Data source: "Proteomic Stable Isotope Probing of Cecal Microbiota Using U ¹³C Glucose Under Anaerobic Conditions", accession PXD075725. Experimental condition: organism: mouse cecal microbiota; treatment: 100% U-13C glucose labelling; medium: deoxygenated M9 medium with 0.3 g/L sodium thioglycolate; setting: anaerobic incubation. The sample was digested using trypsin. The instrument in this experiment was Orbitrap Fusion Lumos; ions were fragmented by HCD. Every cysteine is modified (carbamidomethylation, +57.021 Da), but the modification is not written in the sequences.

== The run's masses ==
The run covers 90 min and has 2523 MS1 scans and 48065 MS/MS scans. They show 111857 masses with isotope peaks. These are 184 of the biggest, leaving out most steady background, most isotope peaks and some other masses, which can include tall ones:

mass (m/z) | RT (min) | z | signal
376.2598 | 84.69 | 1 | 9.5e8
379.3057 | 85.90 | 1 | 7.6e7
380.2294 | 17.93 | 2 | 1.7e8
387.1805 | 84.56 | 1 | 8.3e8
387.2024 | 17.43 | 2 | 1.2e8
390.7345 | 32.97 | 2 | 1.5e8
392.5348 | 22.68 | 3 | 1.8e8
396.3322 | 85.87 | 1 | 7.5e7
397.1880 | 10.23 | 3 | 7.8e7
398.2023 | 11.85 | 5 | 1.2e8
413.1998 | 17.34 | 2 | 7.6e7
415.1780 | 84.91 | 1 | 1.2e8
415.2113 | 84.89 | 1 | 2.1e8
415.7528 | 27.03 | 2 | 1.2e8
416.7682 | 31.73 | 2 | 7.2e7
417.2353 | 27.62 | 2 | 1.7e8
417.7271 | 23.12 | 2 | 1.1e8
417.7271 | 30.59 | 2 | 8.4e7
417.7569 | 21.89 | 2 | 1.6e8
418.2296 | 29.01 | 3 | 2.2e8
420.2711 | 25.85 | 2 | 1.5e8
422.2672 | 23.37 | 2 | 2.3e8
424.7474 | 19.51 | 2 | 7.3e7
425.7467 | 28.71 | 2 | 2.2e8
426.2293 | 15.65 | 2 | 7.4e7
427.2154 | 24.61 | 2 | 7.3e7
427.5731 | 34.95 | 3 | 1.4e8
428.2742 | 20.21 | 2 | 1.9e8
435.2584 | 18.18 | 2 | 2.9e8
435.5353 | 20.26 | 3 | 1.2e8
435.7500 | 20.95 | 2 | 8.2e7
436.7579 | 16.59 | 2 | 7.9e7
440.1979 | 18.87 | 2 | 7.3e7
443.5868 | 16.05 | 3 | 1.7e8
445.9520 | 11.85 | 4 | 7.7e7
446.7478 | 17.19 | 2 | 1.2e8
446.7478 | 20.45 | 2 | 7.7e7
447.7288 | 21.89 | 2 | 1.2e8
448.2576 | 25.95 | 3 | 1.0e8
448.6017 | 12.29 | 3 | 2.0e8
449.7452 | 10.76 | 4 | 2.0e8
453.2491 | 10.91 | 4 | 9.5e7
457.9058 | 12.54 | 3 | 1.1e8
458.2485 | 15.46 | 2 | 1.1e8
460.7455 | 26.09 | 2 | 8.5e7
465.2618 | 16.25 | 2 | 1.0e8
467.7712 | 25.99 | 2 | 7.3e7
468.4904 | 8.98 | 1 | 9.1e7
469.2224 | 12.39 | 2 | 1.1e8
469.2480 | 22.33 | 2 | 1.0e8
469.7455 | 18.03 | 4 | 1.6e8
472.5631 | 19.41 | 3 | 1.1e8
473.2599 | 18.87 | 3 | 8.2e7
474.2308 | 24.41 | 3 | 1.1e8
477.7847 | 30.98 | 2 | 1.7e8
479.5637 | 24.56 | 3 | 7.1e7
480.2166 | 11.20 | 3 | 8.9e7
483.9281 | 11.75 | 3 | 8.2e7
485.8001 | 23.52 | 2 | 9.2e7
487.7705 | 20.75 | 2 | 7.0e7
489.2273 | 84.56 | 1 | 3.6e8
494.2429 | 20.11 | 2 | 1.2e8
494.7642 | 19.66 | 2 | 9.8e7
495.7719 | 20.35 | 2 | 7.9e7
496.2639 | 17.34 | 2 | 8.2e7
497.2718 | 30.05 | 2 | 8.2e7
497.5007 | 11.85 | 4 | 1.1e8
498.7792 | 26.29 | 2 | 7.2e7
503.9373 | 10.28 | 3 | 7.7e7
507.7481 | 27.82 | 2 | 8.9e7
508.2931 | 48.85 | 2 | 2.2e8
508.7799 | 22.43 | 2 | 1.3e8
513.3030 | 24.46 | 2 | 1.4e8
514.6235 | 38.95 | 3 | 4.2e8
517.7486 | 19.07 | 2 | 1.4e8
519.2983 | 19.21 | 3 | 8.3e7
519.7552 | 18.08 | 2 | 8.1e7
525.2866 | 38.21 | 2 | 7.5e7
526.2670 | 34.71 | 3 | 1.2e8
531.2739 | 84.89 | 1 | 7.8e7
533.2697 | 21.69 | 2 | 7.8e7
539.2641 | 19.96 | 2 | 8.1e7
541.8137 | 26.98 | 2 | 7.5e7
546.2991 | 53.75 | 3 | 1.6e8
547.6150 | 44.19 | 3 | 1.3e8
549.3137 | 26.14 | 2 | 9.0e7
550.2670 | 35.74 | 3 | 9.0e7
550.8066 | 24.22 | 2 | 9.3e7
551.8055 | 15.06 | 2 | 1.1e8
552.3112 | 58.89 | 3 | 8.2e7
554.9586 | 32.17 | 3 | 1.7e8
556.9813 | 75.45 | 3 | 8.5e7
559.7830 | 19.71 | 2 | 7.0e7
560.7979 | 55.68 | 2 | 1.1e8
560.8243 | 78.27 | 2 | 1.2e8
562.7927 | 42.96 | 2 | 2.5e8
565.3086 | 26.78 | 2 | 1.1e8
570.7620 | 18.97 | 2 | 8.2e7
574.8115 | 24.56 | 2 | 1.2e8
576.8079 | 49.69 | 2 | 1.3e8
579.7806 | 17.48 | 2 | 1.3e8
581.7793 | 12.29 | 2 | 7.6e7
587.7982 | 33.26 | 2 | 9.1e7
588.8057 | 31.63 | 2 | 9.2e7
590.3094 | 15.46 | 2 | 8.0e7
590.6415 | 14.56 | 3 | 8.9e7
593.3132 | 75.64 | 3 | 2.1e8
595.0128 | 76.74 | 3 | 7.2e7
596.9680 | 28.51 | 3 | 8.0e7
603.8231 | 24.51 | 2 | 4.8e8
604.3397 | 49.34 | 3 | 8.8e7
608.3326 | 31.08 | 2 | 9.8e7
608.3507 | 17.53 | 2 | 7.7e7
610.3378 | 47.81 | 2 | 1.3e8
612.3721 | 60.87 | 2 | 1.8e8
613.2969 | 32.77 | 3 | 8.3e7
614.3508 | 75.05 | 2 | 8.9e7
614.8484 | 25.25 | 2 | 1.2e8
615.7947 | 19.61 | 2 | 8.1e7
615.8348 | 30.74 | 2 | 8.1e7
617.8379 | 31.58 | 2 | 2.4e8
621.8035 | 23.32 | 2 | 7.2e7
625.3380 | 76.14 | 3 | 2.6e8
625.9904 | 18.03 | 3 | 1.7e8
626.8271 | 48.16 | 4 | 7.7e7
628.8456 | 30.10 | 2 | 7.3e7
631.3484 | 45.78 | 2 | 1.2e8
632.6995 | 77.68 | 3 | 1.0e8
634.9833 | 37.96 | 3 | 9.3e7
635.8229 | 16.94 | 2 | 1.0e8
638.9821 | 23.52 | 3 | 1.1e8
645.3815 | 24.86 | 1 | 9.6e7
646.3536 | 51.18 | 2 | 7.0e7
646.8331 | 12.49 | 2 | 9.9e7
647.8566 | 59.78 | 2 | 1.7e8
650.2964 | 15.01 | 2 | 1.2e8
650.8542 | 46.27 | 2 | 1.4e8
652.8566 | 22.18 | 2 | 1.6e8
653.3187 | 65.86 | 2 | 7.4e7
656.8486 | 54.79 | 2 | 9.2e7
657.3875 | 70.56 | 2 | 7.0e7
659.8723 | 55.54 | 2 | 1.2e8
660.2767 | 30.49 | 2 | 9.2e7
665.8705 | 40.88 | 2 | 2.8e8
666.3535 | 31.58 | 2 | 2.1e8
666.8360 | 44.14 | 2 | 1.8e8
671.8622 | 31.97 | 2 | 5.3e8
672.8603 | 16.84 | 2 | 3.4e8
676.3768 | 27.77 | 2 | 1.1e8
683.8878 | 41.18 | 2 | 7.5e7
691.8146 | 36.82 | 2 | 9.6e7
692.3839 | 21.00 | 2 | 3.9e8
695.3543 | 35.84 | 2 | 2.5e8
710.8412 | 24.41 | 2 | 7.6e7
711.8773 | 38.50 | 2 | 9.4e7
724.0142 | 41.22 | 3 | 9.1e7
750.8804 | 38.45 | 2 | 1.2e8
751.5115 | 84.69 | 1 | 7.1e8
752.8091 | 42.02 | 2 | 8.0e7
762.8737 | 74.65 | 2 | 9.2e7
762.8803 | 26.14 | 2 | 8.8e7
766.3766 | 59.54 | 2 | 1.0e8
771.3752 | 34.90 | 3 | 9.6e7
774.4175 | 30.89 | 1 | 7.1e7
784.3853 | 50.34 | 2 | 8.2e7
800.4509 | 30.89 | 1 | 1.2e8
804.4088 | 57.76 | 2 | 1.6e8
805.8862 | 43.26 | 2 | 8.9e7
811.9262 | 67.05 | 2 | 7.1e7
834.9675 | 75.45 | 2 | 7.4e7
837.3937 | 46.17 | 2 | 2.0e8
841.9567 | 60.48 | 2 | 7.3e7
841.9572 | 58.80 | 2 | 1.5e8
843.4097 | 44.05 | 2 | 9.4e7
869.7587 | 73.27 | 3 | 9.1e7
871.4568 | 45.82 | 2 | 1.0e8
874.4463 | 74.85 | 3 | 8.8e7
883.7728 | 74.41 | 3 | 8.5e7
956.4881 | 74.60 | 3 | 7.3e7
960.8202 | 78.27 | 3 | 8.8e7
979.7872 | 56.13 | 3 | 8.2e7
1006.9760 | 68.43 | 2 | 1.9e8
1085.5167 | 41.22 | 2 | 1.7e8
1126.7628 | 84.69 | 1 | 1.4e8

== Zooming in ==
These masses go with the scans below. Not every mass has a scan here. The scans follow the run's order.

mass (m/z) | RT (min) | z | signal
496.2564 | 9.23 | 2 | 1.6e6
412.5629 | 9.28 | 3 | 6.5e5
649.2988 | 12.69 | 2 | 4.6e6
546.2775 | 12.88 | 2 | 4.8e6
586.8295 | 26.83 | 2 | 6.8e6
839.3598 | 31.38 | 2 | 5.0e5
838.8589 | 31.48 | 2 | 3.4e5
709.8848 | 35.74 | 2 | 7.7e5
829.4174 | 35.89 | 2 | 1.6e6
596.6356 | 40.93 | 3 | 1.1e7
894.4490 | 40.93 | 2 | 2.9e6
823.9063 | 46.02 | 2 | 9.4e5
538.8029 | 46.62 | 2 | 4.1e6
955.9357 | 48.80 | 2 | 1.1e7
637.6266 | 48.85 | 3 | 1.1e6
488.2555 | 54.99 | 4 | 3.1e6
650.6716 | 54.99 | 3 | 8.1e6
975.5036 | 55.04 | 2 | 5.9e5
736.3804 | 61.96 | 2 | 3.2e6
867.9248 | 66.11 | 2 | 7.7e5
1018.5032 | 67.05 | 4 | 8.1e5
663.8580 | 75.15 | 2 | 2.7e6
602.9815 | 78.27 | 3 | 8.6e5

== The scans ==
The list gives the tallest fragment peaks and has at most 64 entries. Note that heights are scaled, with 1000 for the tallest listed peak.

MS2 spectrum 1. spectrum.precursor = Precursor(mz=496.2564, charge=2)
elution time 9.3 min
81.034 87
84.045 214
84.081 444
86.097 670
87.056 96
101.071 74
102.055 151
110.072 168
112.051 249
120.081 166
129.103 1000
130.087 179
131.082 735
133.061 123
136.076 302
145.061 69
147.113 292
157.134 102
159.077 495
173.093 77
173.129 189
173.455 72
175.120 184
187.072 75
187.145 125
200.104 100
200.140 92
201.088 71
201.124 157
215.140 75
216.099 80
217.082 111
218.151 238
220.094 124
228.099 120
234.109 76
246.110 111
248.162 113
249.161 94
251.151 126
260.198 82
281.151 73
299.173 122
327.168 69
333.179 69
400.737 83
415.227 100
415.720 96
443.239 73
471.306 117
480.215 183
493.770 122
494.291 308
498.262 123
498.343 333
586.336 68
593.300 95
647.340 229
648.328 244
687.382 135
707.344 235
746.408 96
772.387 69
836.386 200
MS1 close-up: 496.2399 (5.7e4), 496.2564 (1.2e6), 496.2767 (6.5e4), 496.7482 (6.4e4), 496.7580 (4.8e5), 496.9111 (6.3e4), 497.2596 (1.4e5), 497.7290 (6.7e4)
ID: SGTVTNDVAK (0.99)
Peak assignments:
y1 147.113
y2 218.151
y6 647.340
y7 746.408
b2 145.061
b3 246.110
y1-18 129.103
y1-17 130.087
y2-18 200.140
y2-17 201.124
y8-17^2 415.720
b3-18 228.099
b4-18 327.168
K-17 immonium 84.081
N immonium 87.056

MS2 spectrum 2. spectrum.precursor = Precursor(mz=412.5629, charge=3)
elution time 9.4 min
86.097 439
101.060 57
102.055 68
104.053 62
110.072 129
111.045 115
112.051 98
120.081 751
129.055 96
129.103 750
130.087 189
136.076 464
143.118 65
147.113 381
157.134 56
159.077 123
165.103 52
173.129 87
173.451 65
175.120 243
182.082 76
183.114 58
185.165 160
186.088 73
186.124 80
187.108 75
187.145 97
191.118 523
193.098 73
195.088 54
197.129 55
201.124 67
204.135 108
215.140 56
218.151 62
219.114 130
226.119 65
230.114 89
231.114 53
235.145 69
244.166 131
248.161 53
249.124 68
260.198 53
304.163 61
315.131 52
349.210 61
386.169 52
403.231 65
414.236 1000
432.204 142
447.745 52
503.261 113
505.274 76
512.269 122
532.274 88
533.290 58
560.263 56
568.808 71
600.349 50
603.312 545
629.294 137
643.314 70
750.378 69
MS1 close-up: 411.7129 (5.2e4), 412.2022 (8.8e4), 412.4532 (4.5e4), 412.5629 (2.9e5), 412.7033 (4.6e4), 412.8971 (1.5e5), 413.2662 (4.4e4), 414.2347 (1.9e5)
ID: VIEFNKDSKR (0.99)
Peak assignments:
y1 175.120
y4 505.274
y7^2 447.745
y8^2 512.269
y9^2 568.808
b5 603.312
y8-18^2 503.261
a2 185.165
L/I immonium 86.097
E immonium 102.055
F immonium 120.081

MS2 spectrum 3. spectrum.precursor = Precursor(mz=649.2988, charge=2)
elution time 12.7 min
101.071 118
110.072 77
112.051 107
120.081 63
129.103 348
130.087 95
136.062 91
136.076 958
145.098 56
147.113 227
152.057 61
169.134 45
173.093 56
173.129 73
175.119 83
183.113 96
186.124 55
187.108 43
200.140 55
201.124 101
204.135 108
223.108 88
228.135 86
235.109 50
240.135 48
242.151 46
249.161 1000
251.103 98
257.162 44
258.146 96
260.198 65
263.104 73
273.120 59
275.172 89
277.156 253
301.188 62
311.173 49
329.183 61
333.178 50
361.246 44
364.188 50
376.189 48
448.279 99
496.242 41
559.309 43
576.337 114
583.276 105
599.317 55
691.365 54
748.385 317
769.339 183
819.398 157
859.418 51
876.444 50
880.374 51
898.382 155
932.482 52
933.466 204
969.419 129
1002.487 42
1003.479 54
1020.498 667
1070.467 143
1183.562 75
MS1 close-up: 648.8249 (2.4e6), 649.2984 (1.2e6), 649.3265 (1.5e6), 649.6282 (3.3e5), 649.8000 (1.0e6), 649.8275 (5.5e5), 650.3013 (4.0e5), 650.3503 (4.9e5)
ID: GAVTAEGESYEGK (0.99)
Peak assignments:
y1 147.113
y2 204.135
y3 333.178
y4 496.242
y5 583.276
y7 769.339
y8 898.382
y9 969.419
y10 1070.467
b3 228.135
b4 329.183
y1-18 129.103
y1-17 130.087
y2-18 186.124
y2-17 187.108
y8-18 880.374
b4-18 311.173
a2 101.071
a3 200.140
a4 301.188
Y immonium 136.076

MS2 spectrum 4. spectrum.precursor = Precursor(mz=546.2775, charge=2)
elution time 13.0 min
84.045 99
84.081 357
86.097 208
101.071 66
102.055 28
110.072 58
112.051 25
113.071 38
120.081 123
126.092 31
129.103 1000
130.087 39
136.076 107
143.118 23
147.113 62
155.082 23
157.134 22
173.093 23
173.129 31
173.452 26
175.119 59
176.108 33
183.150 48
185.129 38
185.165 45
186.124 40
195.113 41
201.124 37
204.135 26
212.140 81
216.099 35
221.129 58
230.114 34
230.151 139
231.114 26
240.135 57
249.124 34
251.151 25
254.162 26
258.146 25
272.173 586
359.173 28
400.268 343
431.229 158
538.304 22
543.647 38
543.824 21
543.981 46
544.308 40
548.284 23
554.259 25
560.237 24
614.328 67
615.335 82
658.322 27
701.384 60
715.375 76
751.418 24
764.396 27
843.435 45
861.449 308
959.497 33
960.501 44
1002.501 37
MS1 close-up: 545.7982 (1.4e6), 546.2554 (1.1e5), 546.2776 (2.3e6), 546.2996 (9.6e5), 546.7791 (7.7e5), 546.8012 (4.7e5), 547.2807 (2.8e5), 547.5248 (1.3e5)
ID: FTQTGAVDPR (0.99)
Peak assignments:
y1 175.119
y2 272.173
y6 614.328
y7 715.375
y8 843.435
b2 249.124
y2-18 254.162
b2-18 231.114
b3-18 359.173
a2 221.129
int. TGA 230.114
Q-17 immonium 84.045
Q immonium 101.071
F immonium 120.081

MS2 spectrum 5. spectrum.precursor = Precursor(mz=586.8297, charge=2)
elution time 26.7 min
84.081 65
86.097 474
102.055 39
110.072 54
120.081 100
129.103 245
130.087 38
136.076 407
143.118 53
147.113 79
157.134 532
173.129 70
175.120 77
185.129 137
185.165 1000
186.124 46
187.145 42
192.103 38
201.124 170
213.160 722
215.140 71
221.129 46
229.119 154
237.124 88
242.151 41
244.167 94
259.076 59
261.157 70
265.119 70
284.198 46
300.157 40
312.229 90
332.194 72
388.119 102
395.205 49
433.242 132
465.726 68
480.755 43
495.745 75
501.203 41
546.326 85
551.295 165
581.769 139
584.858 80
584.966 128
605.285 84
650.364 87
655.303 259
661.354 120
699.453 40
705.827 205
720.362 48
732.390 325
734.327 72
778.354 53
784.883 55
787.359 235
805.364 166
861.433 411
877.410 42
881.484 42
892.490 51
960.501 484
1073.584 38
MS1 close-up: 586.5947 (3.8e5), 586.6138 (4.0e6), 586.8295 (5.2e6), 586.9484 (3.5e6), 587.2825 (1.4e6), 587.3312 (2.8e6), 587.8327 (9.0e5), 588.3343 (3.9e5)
ID: VLVEADITANK (0.99)
Peak assignments:
y1 147.113
y2 261.157
y3 332.194
y4 433.242
y5 546.326
y6 661.354
y7 732.390
y8 861.433
y9 960.501
y9^2 480.755
y10 1073.584
b2 213.160
b3 312.229
y1-18 129.103
y1-17 130.087
a2 185.165
int. IT-28 187.145
int. VE-28 201.124
int. IT 215.140
int. VE 229.119
int. VEA 300.157
K-17 immonium 84.081
L/I immonium 86.097
E immonium 102.055

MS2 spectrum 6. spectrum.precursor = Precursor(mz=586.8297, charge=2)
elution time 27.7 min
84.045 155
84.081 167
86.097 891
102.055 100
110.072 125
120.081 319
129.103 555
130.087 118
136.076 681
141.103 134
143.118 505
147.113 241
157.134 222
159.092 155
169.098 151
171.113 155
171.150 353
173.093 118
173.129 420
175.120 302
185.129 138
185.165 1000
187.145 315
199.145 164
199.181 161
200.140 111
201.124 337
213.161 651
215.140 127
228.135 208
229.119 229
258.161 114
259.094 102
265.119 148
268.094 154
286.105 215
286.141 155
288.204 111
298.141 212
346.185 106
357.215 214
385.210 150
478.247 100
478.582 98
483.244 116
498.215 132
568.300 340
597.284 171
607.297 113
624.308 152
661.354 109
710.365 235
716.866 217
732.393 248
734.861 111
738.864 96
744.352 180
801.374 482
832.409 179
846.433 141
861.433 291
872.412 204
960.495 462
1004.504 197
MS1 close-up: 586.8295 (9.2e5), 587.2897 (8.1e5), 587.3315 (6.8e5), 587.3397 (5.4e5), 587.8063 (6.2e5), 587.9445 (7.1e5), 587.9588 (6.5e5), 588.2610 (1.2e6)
The same precursor as scan 5. Shared peaks include that scan's b2, y1, y6, y7, y8 and y9.
ID: VLVEADITANK (0.99)
Peak assignments:
y1 147.113
y6 661.354
y7 732.393
y8 861.433
y9 960.495
b2 213.161
y1-18 129.103
y1-17 130.087
a2 185.165
E-18 immonium 84.045
K-17 immonium 84.081
L/I immonium 86.097
E immonium 102.055

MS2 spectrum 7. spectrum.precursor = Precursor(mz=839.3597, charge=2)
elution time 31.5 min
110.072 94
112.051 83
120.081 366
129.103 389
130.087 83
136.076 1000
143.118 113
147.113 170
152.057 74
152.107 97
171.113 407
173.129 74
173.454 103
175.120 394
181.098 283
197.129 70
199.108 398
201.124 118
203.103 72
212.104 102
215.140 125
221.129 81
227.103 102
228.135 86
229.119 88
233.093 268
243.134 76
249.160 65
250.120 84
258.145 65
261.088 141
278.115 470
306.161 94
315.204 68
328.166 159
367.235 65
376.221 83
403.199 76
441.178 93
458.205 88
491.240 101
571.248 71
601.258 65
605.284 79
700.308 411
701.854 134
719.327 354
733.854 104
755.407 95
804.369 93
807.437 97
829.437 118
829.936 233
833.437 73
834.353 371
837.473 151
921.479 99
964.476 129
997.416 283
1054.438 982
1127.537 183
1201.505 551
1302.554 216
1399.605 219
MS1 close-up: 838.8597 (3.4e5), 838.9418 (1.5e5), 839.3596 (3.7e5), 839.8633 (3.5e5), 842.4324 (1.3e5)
ID: YNPTFGYDNNGQMR selected as M+1 (0.99)
Peak assignments:
y1 175.120
y2 306.161
y4 491.240
y5 605.284
y6 719.327
y7 834.353
y8 997.416
y9 1054.438
y10 1201.505
y10^2 601.258
y11 1302.554
y12 1399.605
y12^2 700.308
b2 278.115
b2-17 261.088
b4-18 458.205
a2 250.120
int. PT-28 171.113
int. PT-18 181.098
int. PT 199.108
int. NP 212.104
int. PTFG 403.199
F immonium 120.081
Y immonium 136.076

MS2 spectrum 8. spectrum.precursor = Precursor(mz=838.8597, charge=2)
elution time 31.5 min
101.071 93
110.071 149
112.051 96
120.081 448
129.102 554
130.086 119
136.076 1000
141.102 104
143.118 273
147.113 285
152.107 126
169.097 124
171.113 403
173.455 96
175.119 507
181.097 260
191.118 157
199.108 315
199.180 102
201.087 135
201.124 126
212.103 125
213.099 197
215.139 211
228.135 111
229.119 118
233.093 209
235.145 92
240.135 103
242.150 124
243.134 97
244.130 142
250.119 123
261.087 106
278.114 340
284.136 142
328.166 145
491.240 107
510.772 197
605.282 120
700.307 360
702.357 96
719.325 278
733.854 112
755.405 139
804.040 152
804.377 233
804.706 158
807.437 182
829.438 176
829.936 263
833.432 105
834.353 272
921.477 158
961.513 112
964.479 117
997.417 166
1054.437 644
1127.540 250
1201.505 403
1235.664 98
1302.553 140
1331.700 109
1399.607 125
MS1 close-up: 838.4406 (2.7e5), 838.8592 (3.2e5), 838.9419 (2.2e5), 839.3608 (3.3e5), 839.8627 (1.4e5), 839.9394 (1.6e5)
ID: YNPTFGYDNNGQMR (0.99)
Peak assignments:
y1 175.119
y4 491.240
y5 605.282
y6 719.325
y7 834.353
y8 997.417
y9 1054.437
y10 1201.505
y11 1302.553
y12 1399.607
y12^2 700.307
b2 278.114
b2-17 261.087
a2 250.119
Q immonium 101.071
F immonium 120.081
Y immonium 136.076

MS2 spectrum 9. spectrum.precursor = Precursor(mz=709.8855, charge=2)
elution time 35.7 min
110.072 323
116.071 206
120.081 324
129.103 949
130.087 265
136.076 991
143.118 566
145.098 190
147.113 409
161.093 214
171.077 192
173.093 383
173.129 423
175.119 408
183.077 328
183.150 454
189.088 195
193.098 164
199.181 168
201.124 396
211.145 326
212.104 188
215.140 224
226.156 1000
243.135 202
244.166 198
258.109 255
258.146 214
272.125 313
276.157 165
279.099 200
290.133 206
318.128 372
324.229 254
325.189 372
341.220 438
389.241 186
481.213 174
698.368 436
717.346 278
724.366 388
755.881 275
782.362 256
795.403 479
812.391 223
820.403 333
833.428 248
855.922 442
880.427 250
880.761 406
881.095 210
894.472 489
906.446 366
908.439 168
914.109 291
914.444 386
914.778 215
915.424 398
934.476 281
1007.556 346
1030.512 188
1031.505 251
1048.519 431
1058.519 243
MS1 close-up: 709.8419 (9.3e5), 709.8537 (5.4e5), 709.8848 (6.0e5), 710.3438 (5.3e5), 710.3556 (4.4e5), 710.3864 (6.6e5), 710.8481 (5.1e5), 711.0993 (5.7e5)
ID: NSPIIVAGGYGVGSK (0.90)
Peak assignments:
y1 147.113
y8 724.366
y9 795.403
y10 894.472
y11 1007.556
y1-18 129.103
y1-17 130.087
Y immonium 136.076

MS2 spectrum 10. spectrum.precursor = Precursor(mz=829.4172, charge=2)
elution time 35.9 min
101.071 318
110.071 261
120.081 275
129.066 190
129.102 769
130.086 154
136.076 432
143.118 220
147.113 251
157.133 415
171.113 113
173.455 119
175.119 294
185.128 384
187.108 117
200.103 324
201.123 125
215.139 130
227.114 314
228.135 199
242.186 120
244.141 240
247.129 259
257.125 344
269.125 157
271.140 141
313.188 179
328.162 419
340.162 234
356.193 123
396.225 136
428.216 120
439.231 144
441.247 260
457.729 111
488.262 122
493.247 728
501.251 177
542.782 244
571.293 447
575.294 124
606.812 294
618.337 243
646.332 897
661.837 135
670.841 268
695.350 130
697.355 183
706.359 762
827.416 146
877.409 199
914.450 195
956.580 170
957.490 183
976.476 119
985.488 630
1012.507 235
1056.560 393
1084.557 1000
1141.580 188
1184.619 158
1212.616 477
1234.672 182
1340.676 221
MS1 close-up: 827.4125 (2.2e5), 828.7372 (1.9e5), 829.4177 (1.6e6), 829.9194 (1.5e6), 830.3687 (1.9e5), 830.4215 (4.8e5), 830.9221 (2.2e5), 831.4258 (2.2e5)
ID: SRPFSAPGNAVGAQALD (0.99)
Peak assignments:
y2 247.129
y11 1012.507
b2 244.141
b4 488.262
b5 575.294
b6 646.332
b9 914.450
b9^2 457.729
b10 985.488
b10^2 493.247
b11 1084.557
b11^2 542.782
b12 1141.580
b12^2 571.293
b13 1212.616
b13^2 606.812
b14 1340.676
b14^2 670.841
b15^2 706.359
y4-18 428.216
b2-17 227.114
b14-18^2 661.837
b15-18^2 697.355
a6 618.337
a10 957.490
a11 1056.560
a13 1184.619
int. GA 129.066
int. AV-28 143.118
int. AL-28 157.133
int. AV 171.113
int. AL 185.128
int. AQ 200.103
int. AVG 228.135
int. GAQ 257.125
int. PGN 269.125
int. AQA 271.140
int. QAL 313.188
int. GAQA 328.162
int. APGN 340.162
int. VGAQ 356.193
int. PGNAV 439.231
Q immonium 101.071
F immonium 120.081

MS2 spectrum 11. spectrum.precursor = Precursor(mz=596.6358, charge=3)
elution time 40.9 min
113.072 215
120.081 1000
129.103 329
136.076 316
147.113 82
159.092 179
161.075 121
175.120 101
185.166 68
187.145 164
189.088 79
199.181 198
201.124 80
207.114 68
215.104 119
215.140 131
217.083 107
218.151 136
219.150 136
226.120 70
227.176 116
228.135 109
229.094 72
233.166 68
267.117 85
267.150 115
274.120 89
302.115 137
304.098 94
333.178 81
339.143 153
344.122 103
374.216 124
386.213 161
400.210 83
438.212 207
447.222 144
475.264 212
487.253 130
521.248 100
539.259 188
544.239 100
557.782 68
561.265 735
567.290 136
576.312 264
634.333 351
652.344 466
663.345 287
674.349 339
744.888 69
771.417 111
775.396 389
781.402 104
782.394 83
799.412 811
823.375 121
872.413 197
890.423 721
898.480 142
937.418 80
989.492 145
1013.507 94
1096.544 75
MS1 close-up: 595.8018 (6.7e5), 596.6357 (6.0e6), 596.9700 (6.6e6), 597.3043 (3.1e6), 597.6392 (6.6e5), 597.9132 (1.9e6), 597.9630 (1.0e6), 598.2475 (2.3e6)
ID: SNHVTLFVDTINNDKA (0.99)
Peak assignments:
y2 218.151
y3 333.178
y4 447.222
y5 561.265
y6 674.349
y7 775.396
y8 890.423
y9 989.492
b3 339.143
b4 438.212
b5 539.259
b6 652.344
b7 799.412
b7^2 400.210
b8 898.480
b9 1013.507
b10^2 557.782
y2-17 201.124
y5-17 544.239
y8-18 872.413
b5-18 521.248
b6-18 634.333
b7-18 781.402
b10-18 1096.544
a7 771.417
int. TL-28 187.145
int. DT-28 189.088
int. VD 215.104
int. TL 215.140
int. DT 217.083
int. IN 228.135
int. NN 229.094
int. NND 344.122
F immonium 120.081

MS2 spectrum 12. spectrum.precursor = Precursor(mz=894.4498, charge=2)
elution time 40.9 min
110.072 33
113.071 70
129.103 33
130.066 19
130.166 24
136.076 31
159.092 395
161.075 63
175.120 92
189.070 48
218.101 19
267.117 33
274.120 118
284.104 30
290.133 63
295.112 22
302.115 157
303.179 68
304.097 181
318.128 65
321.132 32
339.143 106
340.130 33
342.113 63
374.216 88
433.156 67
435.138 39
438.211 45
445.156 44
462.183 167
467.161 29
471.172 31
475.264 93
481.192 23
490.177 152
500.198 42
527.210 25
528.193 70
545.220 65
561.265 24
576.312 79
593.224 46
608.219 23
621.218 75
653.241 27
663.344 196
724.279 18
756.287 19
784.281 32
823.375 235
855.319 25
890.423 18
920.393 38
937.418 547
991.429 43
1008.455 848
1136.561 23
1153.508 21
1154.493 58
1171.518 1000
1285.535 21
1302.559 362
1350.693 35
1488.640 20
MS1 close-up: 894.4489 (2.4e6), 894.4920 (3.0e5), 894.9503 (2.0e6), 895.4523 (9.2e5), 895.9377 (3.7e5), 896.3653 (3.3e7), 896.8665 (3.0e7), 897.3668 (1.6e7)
Same neutral mass as scan 11, at another charge and at about the same time. Shared peaks include that scan's b3, b4, y5 and y8.
ID: SNHVTLFVDTINNDKA (0.90)
Peak assignments:
y5 561.265
y8 890.423
y10 1136.561
y12 1350.693
b3 339.143
b4 438.211
b3-18 321.132
H immonium 110.072

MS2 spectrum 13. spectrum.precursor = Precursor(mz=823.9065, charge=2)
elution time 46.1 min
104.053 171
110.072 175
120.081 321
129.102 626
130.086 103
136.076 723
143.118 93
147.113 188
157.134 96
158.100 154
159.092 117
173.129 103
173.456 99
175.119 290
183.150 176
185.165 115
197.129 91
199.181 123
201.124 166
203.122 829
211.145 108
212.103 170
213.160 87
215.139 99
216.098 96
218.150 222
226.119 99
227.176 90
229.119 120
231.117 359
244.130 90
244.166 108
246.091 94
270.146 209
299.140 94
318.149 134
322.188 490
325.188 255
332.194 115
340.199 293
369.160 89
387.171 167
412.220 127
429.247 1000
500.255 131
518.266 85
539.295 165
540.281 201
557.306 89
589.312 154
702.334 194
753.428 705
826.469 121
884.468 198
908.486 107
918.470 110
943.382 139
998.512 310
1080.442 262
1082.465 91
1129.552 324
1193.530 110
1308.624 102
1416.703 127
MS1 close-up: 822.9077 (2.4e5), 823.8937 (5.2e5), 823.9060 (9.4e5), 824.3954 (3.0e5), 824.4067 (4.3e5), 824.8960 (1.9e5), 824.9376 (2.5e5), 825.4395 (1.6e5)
ID: MVSSLMNMPVQPNKA (0.99)
Peak assignments:
y2 218.150
y3 332.194
y4 429.247
y5 557.306
y7 753.428
y8 884.468
y9 998.512
y10 1129.552
y13 1416.703
b2 231.117
b3 318.149
b5 518.266
y2-17 201.124
y4-17 412.220
y5-17 540.281
b4-18 387.171
b5-18 500.255
a2 203.122
int. PV 197.129
int. PN 212.103
int. QP 226.119
int. MN 246.091
int. PVQ 325.188
int. PNK 340.199
M immonium 104.053

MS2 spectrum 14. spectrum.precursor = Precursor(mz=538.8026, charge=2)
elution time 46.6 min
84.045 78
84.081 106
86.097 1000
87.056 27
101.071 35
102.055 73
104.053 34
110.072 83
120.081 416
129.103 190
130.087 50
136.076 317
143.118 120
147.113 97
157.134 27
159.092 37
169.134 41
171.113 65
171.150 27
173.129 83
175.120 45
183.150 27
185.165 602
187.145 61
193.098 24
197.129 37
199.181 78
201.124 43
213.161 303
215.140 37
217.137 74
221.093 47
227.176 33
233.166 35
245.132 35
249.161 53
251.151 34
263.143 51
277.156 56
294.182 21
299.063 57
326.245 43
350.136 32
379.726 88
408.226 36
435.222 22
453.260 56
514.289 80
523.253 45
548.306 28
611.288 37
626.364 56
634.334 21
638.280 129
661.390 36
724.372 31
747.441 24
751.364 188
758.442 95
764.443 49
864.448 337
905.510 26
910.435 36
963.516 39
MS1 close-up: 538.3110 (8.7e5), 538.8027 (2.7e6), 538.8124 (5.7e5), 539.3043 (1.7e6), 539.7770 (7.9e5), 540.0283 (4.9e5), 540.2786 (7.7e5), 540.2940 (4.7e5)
ID: IVILDDNFK (0.99)
Peak assignments:
y1 147.113
y2 294.182
y3 408.226
y4 523.253
y5 638.280
y6 751.364
y7 864.448
y8 963.516
b2 213.161
b3 326.245
y1-18 129.103
y1-17 130.087
y2-17 277.156
a2 185.165
int. IL-28 199.181
int. IL 227.176
K-17 immonium 84.081
L/I immonium 86.097
N immonium 87.056
F immonium 120.081

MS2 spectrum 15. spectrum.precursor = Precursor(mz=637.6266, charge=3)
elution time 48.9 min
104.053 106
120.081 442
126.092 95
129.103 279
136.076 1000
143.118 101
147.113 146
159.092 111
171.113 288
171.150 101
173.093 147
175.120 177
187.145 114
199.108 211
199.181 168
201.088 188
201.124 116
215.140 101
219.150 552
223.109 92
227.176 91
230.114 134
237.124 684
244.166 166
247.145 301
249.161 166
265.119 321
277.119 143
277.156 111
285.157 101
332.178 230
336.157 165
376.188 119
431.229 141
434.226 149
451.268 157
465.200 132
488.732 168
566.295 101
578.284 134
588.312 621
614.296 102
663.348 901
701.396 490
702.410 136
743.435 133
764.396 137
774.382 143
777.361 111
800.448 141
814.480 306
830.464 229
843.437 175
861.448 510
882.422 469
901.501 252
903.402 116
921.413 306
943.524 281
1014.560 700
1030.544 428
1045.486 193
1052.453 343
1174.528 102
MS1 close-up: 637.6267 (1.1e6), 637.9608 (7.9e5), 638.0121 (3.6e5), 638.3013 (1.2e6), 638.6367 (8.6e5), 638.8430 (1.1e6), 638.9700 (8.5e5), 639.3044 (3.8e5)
ID: YSISNTAEYGDYITGEK (0.90)
Peak assignments:
y1 147.113
y4 434.226
y8 882.422
y9 1045.486
y10 1174.528
y1-18 129.103
a2 223.109
Y immonium 136.076
Probably co-isolated: AEYLHYSGMPTPDYIR [z=3] - y1 175.120, b2 201.088, y3 451.268, y4 566.295, b5 614.296, y5 663.348, y6 764.396, b6 777.361, y7 861.448, b8 921.413, b9 1052.453

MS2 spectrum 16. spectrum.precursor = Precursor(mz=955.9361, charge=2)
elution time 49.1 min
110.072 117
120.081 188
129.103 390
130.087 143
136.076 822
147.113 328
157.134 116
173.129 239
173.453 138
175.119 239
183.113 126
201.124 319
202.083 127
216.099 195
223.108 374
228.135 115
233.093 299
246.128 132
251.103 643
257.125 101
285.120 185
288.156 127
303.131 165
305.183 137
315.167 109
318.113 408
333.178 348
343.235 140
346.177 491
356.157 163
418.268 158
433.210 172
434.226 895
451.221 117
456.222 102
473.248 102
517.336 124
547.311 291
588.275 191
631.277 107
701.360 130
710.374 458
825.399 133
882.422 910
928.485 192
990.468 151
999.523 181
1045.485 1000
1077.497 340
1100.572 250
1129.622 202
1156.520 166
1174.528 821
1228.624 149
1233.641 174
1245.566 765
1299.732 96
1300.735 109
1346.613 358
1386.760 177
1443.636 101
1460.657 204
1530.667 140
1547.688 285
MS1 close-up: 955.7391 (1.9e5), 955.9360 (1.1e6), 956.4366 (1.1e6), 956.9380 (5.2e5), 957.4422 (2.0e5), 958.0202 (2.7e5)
The same neutral mass as scan 15, in a different charge state and at about the same time. Shared peaks include scan 15's y1, y4, y8, y9 and y10.
ID: YSISNTAEYGDYITGEK (0.99)
Peak assignments:
y1 147.113
y3 333.178
y4 434.226
y5 547.311
y6 710.374
y7 825.399
y8 882.422
y9 1045.485
y10 1174.528
y11 1245.566
y12 1346.613
y13 1460.657
y14 1547.688
b2 251.103
b4 451.221
y1-18 129.103
y1-17 130.087
y3-18 315.167
y10-18 1156.520
y13-17 1443.636
y14-17 1530.667
b2-18 233.093
b3-18 346.177
b4-18 433.210
a2 223.108
int. SI-28 173.129
int. SI-18 183.113
int. SI 201.124
int. SN 202.083
int. NT 216.099
int. SNT-18 285.120
int. SIS 288.156
int. SNT 303.131
Y immonium 136.076

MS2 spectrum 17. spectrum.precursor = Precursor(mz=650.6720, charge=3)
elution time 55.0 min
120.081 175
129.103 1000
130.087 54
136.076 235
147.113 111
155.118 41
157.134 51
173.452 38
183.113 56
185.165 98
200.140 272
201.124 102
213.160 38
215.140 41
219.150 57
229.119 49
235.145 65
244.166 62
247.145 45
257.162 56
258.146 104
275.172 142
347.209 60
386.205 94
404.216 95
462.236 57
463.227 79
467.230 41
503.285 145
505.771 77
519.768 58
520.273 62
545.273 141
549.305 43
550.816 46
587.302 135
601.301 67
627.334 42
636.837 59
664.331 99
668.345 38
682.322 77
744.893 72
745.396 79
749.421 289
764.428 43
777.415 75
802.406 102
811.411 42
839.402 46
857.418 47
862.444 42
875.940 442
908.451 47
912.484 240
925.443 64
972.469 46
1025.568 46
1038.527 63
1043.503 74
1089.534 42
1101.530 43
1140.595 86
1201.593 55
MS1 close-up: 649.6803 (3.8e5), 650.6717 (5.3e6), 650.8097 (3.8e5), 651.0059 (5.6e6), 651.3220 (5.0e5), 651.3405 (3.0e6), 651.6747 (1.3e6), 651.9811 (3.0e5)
ID: AKFDGYKDIYVFVEQK (0.99)
Peak assignments:
y1 147.113
y2 275.172
y3 404.216
y4 503.285
y6 749.421
y7 912.484
y8 1025.568
y9 1140.595
y12^2 744.893
y13^2 802.406
y14^2 875.940
b2 200.140
b3 347.209
b4 462.236
b6 682.322
b8 925.443
b8^2 463.227
b9 1038.527
b9^2 519.768
b10 1201.593
b10^2 601.301
y1-18 129.103
y1-17 130.087
y2-18 257.162
y2-17 258.146
y3-18 386.205
b2-17 183.113
int. DI-28 201.124
int. VF-28 219.150
int. DI 229.119
int. VF 247.145
F immonium 120.081
Y immonium 136.076
b9^2 13C 520.273
y12^2 13C 745.396

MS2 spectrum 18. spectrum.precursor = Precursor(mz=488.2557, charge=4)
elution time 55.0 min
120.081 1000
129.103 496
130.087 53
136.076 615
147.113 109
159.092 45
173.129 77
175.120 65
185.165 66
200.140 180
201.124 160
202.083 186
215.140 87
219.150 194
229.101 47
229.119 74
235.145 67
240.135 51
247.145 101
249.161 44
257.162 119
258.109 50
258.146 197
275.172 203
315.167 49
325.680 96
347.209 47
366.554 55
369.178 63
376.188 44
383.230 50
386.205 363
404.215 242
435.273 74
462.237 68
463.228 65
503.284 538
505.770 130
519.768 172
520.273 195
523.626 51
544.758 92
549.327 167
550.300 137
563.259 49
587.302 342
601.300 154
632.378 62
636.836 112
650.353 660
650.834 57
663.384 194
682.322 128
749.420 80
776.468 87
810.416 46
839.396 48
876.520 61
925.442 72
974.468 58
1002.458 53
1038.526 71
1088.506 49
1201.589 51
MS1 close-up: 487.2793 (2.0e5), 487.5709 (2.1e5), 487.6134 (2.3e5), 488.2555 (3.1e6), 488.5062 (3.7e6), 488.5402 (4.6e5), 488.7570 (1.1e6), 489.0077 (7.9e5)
Same neutral mass as scan 17, in a different charge state and at about the same time. Shared peaks include that scan's b9^2, b10, b10^2, y1, y2, y3, y4 and y6.
ID: AKFDGYKDIYVFVEQK (0.99)
Peak assignments:
y1 147.113
y2 275.172
y3 404.215
y4 503.284
y5 650.353
y5^2 325.680
y6 749.420
b2 200.140
b3 347.209
b4 462.237
b6 682.322
b7 810.416
b8 925.442
b8^2 463.228
b9 1038.526
b9^2 519.768
b10 1201.589
b10^2 601.300
b11^2 650.834
y1-18 129.103
y1-17 130.087
y2-18 257.162
y2-17 258.146
y3-18 386.205
int. DI-28 201.124
int. VF-28 219.150
int. DI 229.119
int. VF 247.145
int. EQ 258.109
int. FVE 376.188
F immonium 120.081
Y immonium 136.076
b9^2 13C 520.273

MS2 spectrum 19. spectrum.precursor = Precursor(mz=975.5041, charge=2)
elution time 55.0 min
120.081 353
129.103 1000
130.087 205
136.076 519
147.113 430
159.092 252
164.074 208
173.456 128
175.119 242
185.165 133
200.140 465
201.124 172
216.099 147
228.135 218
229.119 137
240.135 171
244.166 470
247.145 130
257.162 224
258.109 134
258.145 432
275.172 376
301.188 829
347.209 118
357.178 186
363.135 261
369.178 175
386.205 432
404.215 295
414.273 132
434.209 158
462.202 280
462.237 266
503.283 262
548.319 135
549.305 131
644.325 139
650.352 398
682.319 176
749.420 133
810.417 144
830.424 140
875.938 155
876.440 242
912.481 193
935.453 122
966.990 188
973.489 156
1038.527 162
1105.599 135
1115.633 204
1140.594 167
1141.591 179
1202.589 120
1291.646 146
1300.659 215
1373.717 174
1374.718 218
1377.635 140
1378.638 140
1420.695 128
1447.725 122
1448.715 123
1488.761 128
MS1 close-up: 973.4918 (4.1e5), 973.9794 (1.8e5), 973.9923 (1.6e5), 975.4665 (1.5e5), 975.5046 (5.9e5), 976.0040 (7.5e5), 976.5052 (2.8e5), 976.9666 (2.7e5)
The same neutral mass as scan 18, in a different charge state and at about the same time. Shared peaks include that scan's b7, b9, y1, y2, y3, y4, y5 and y6.
ID: AKFDGYKDIYVFVEQK (0.99)
Peak assignments:
y1 147.113
y2 275.172
y3 404.215
y4 503.283
y5 650.352
y6 749.420
y7 912.481
y9 1140.594
y14^2 875.938
b2 200.140
b3 347.209
b4 462.237
b6 682.319
b7 810.417
b9 1038.527
b11 1300.659
b12 1447.725
y1-18 129.103
y1-17 130.087
y2-18 257.162
y2-17 258.145
y3-18 386.205
precursor-17^2 966.990
int. DI-28 201.124
int. DI 229.119
int. VF 247.145
int. EQ 258.109
int. VEQ 357.178
F immonium 120.081
Y immonium 136.076
y14^2 13C 876.440
y9 13C 1141.591

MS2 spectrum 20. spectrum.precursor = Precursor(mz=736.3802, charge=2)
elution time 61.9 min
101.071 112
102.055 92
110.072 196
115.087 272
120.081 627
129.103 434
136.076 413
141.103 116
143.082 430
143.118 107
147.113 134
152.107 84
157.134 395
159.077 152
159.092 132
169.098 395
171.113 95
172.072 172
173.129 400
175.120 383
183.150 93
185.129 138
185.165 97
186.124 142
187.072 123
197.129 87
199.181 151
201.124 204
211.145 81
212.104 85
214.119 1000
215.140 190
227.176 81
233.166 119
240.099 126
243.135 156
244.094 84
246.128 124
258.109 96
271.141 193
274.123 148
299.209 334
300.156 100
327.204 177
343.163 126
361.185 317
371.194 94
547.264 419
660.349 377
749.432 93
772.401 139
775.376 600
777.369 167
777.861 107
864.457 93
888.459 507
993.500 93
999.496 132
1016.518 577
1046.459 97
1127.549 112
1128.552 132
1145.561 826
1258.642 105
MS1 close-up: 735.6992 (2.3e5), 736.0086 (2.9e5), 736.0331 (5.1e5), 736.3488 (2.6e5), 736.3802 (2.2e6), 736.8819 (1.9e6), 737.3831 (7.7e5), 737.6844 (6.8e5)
ID: AAAIEQLDIWGER (0.99)
Peak assignments:
y1 175.120
y3 361.185
y4 547.264
y5 660.349
y6 775.376
y7 888.459
y8 1016.518
y9 1145.561
y10 1258.642
b2 143.082
b3 214.119
b4 327.204
y8-17 999.496
y9-18 1127.549
a2 115.087
a3 186.124
a4 299.209
int. AI-28 157.134
int. GE-28 159.077
int. AI 185.129
int. GE 187.072
int. IE-28 215.140
int. EQ-18 240.099
int. IE 243.135
int. EQ 258.109
int. IEQ 371.194
Q immonium 101.071
E immonium 102.055
W immonium 159.092
y9-18 13C 1128.552

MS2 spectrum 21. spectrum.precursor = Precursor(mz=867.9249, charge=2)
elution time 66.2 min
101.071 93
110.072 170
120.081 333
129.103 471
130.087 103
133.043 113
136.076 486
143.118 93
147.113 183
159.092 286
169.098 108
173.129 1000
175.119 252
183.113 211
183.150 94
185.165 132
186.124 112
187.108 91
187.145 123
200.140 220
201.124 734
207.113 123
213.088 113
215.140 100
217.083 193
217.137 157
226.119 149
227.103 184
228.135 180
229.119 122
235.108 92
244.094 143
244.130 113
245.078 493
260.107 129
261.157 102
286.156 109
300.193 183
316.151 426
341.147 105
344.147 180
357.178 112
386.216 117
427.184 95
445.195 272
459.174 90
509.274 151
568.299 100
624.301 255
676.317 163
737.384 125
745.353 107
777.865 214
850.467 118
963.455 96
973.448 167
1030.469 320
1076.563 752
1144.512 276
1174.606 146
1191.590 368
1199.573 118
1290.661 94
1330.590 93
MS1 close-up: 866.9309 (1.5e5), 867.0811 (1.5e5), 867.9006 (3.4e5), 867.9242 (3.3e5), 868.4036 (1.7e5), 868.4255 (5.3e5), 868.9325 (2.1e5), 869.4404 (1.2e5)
ID: SLDEVDPELIDTFNK (0.99)
Peak assignments:
y1 147.113
y2 261.157
y4 509.274
y5 624.301
y6 737.384
y7 850.467
y9 1076.563
y10 1191.590
y11 1290.661
b2 201.124
b3 316.151
b4 445.195
y1-18 129.103
y1-17 130.087
y2-17 244.130
b2-18 183.113
b4-18 427.184
a2 173.129
int. DP 213.088
int. DT 217.083
int. PE 227.103
int. LD 229.119
int. DE 245.078
int. DEV 344.147
int. DEVD 459.174
int. PELID 568.299
F immonium 120.081

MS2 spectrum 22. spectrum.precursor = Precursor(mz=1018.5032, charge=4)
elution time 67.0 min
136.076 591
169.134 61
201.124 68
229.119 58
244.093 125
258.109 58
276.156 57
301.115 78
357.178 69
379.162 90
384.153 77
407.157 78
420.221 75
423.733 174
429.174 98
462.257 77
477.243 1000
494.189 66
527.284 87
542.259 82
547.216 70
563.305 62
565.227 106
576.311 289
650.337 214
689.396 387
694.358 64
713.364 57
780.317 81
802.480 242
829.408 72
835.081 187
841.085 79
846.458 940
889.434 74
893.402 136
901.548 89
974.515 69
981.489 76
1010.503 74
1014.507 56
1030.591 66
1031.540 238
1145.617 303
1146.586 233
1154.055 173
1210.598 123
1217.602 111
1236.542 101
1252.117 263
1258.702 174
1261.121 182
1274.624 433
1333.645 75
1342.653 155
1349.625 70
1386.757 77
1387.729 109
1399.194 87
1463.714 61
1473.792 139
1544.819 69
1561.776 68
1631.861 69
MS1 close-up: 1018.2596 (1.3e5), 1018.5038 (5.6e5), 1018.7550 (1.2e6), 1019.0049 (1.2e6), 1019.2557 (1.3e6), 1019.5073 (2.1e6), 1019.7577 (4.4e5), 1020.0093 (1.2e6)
ID: DLLNAWSQKPDGIADHTVGSSNLTYIGADGQPVSTSVEK (0.90)
Peak assignments:
y2 276.156
y4 462.257
y5 563.305
y6 650.337
y8 846.458
y8^2 423.733
y9 974.515
y10 1031.540
y12 1217.602
y13 1274.624
y14^2 694.358
b2 229.119
b5 527.284
b6 713.364
b18^2 981.489
b22^2 1154.055
b23^2 1210.598
b24^2 1261.121
b24^3 841.085
b25^2 1342.653
b26^2 1399.194
y10-17 1014.507
b24-18^2 1252.117
b25-18^2 1333.645
a2 201.124
int. GAD 244.093
int. DGQ 301.115
int. DGIA 357.178
Y immonium 136.076

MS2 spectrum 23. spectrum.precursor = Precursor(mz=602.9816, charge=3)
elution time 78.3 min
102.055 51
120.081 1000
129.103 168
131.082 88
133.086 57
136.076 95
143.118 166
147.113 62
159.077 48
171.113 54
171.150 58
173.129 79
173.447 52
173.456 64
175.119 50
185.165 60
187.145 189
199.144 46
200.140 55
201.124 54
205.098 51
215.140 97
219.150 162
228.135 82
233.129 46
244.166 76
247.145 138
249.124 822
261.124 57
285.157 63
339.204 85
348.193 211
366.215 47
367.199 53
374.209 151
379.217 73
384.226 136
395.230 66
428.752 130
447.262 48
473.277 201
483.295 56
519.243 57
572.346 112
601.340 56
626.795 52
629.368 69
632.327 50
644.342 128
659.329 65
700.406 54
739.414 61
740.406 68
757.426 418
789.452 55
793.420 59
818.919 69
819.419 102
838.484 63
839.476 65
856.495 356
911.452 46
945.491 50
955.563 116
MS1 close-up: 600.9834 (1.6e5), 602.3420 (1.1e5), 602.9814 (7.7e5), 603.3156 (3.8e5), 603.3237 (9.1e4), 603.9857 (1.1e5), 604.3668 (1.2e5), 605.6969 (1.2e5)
ID: unknown

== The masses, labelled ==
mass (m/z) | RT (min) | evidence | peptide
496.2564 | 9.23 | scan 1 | SGTVTNDVAK
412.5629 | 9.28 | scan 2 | VIEFNKDSKR
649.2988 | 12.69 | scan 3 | GAVTAEGESYEGK
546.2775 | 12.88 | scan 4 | FTQTGAVDPR
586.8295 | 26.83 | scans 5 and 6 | VLVEADITANK
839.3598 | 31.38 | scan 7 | YNPTFGYDNNGQMR selected as M+1
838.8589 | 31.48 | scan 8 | YNPTFGYDNNGQMR
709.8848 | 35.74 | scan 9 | NSPIIVAGGYGVGSK
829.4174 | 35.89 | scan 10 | SRPFSAPGNAVGAQALD
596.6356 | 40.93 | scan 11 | SNHVTLFVDTINNDKA
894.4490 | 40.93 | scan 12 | SNHVTLFVDTINNDKA
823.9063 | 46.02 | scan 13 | MVSSLMNMPVQPNKA
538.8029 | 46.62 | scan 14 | IVILDDNFK
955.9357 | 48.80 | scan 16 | YSISNTAEYGDYITGEK
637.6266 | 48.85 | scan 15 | YSISNTAEYGDYITGEK
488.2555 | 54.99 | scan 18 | AKFDGYKDIYVFVEQK
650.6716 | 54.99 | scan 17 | AKFDGYKDIYVFVEQK
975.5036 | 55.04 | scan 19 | AKFDGYKDIYVFVEQK
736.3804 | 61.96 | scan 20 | AAAIEQLDIWGER
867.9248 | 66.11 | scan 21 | SLDEVDPELIDTFNK
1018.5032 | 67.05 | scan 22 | DLLNAWSQKPDGIADHTVGSSNLTYIGADGQPVSTSVEK
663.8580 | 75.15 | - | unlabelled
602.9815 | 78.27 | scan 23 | unlabelled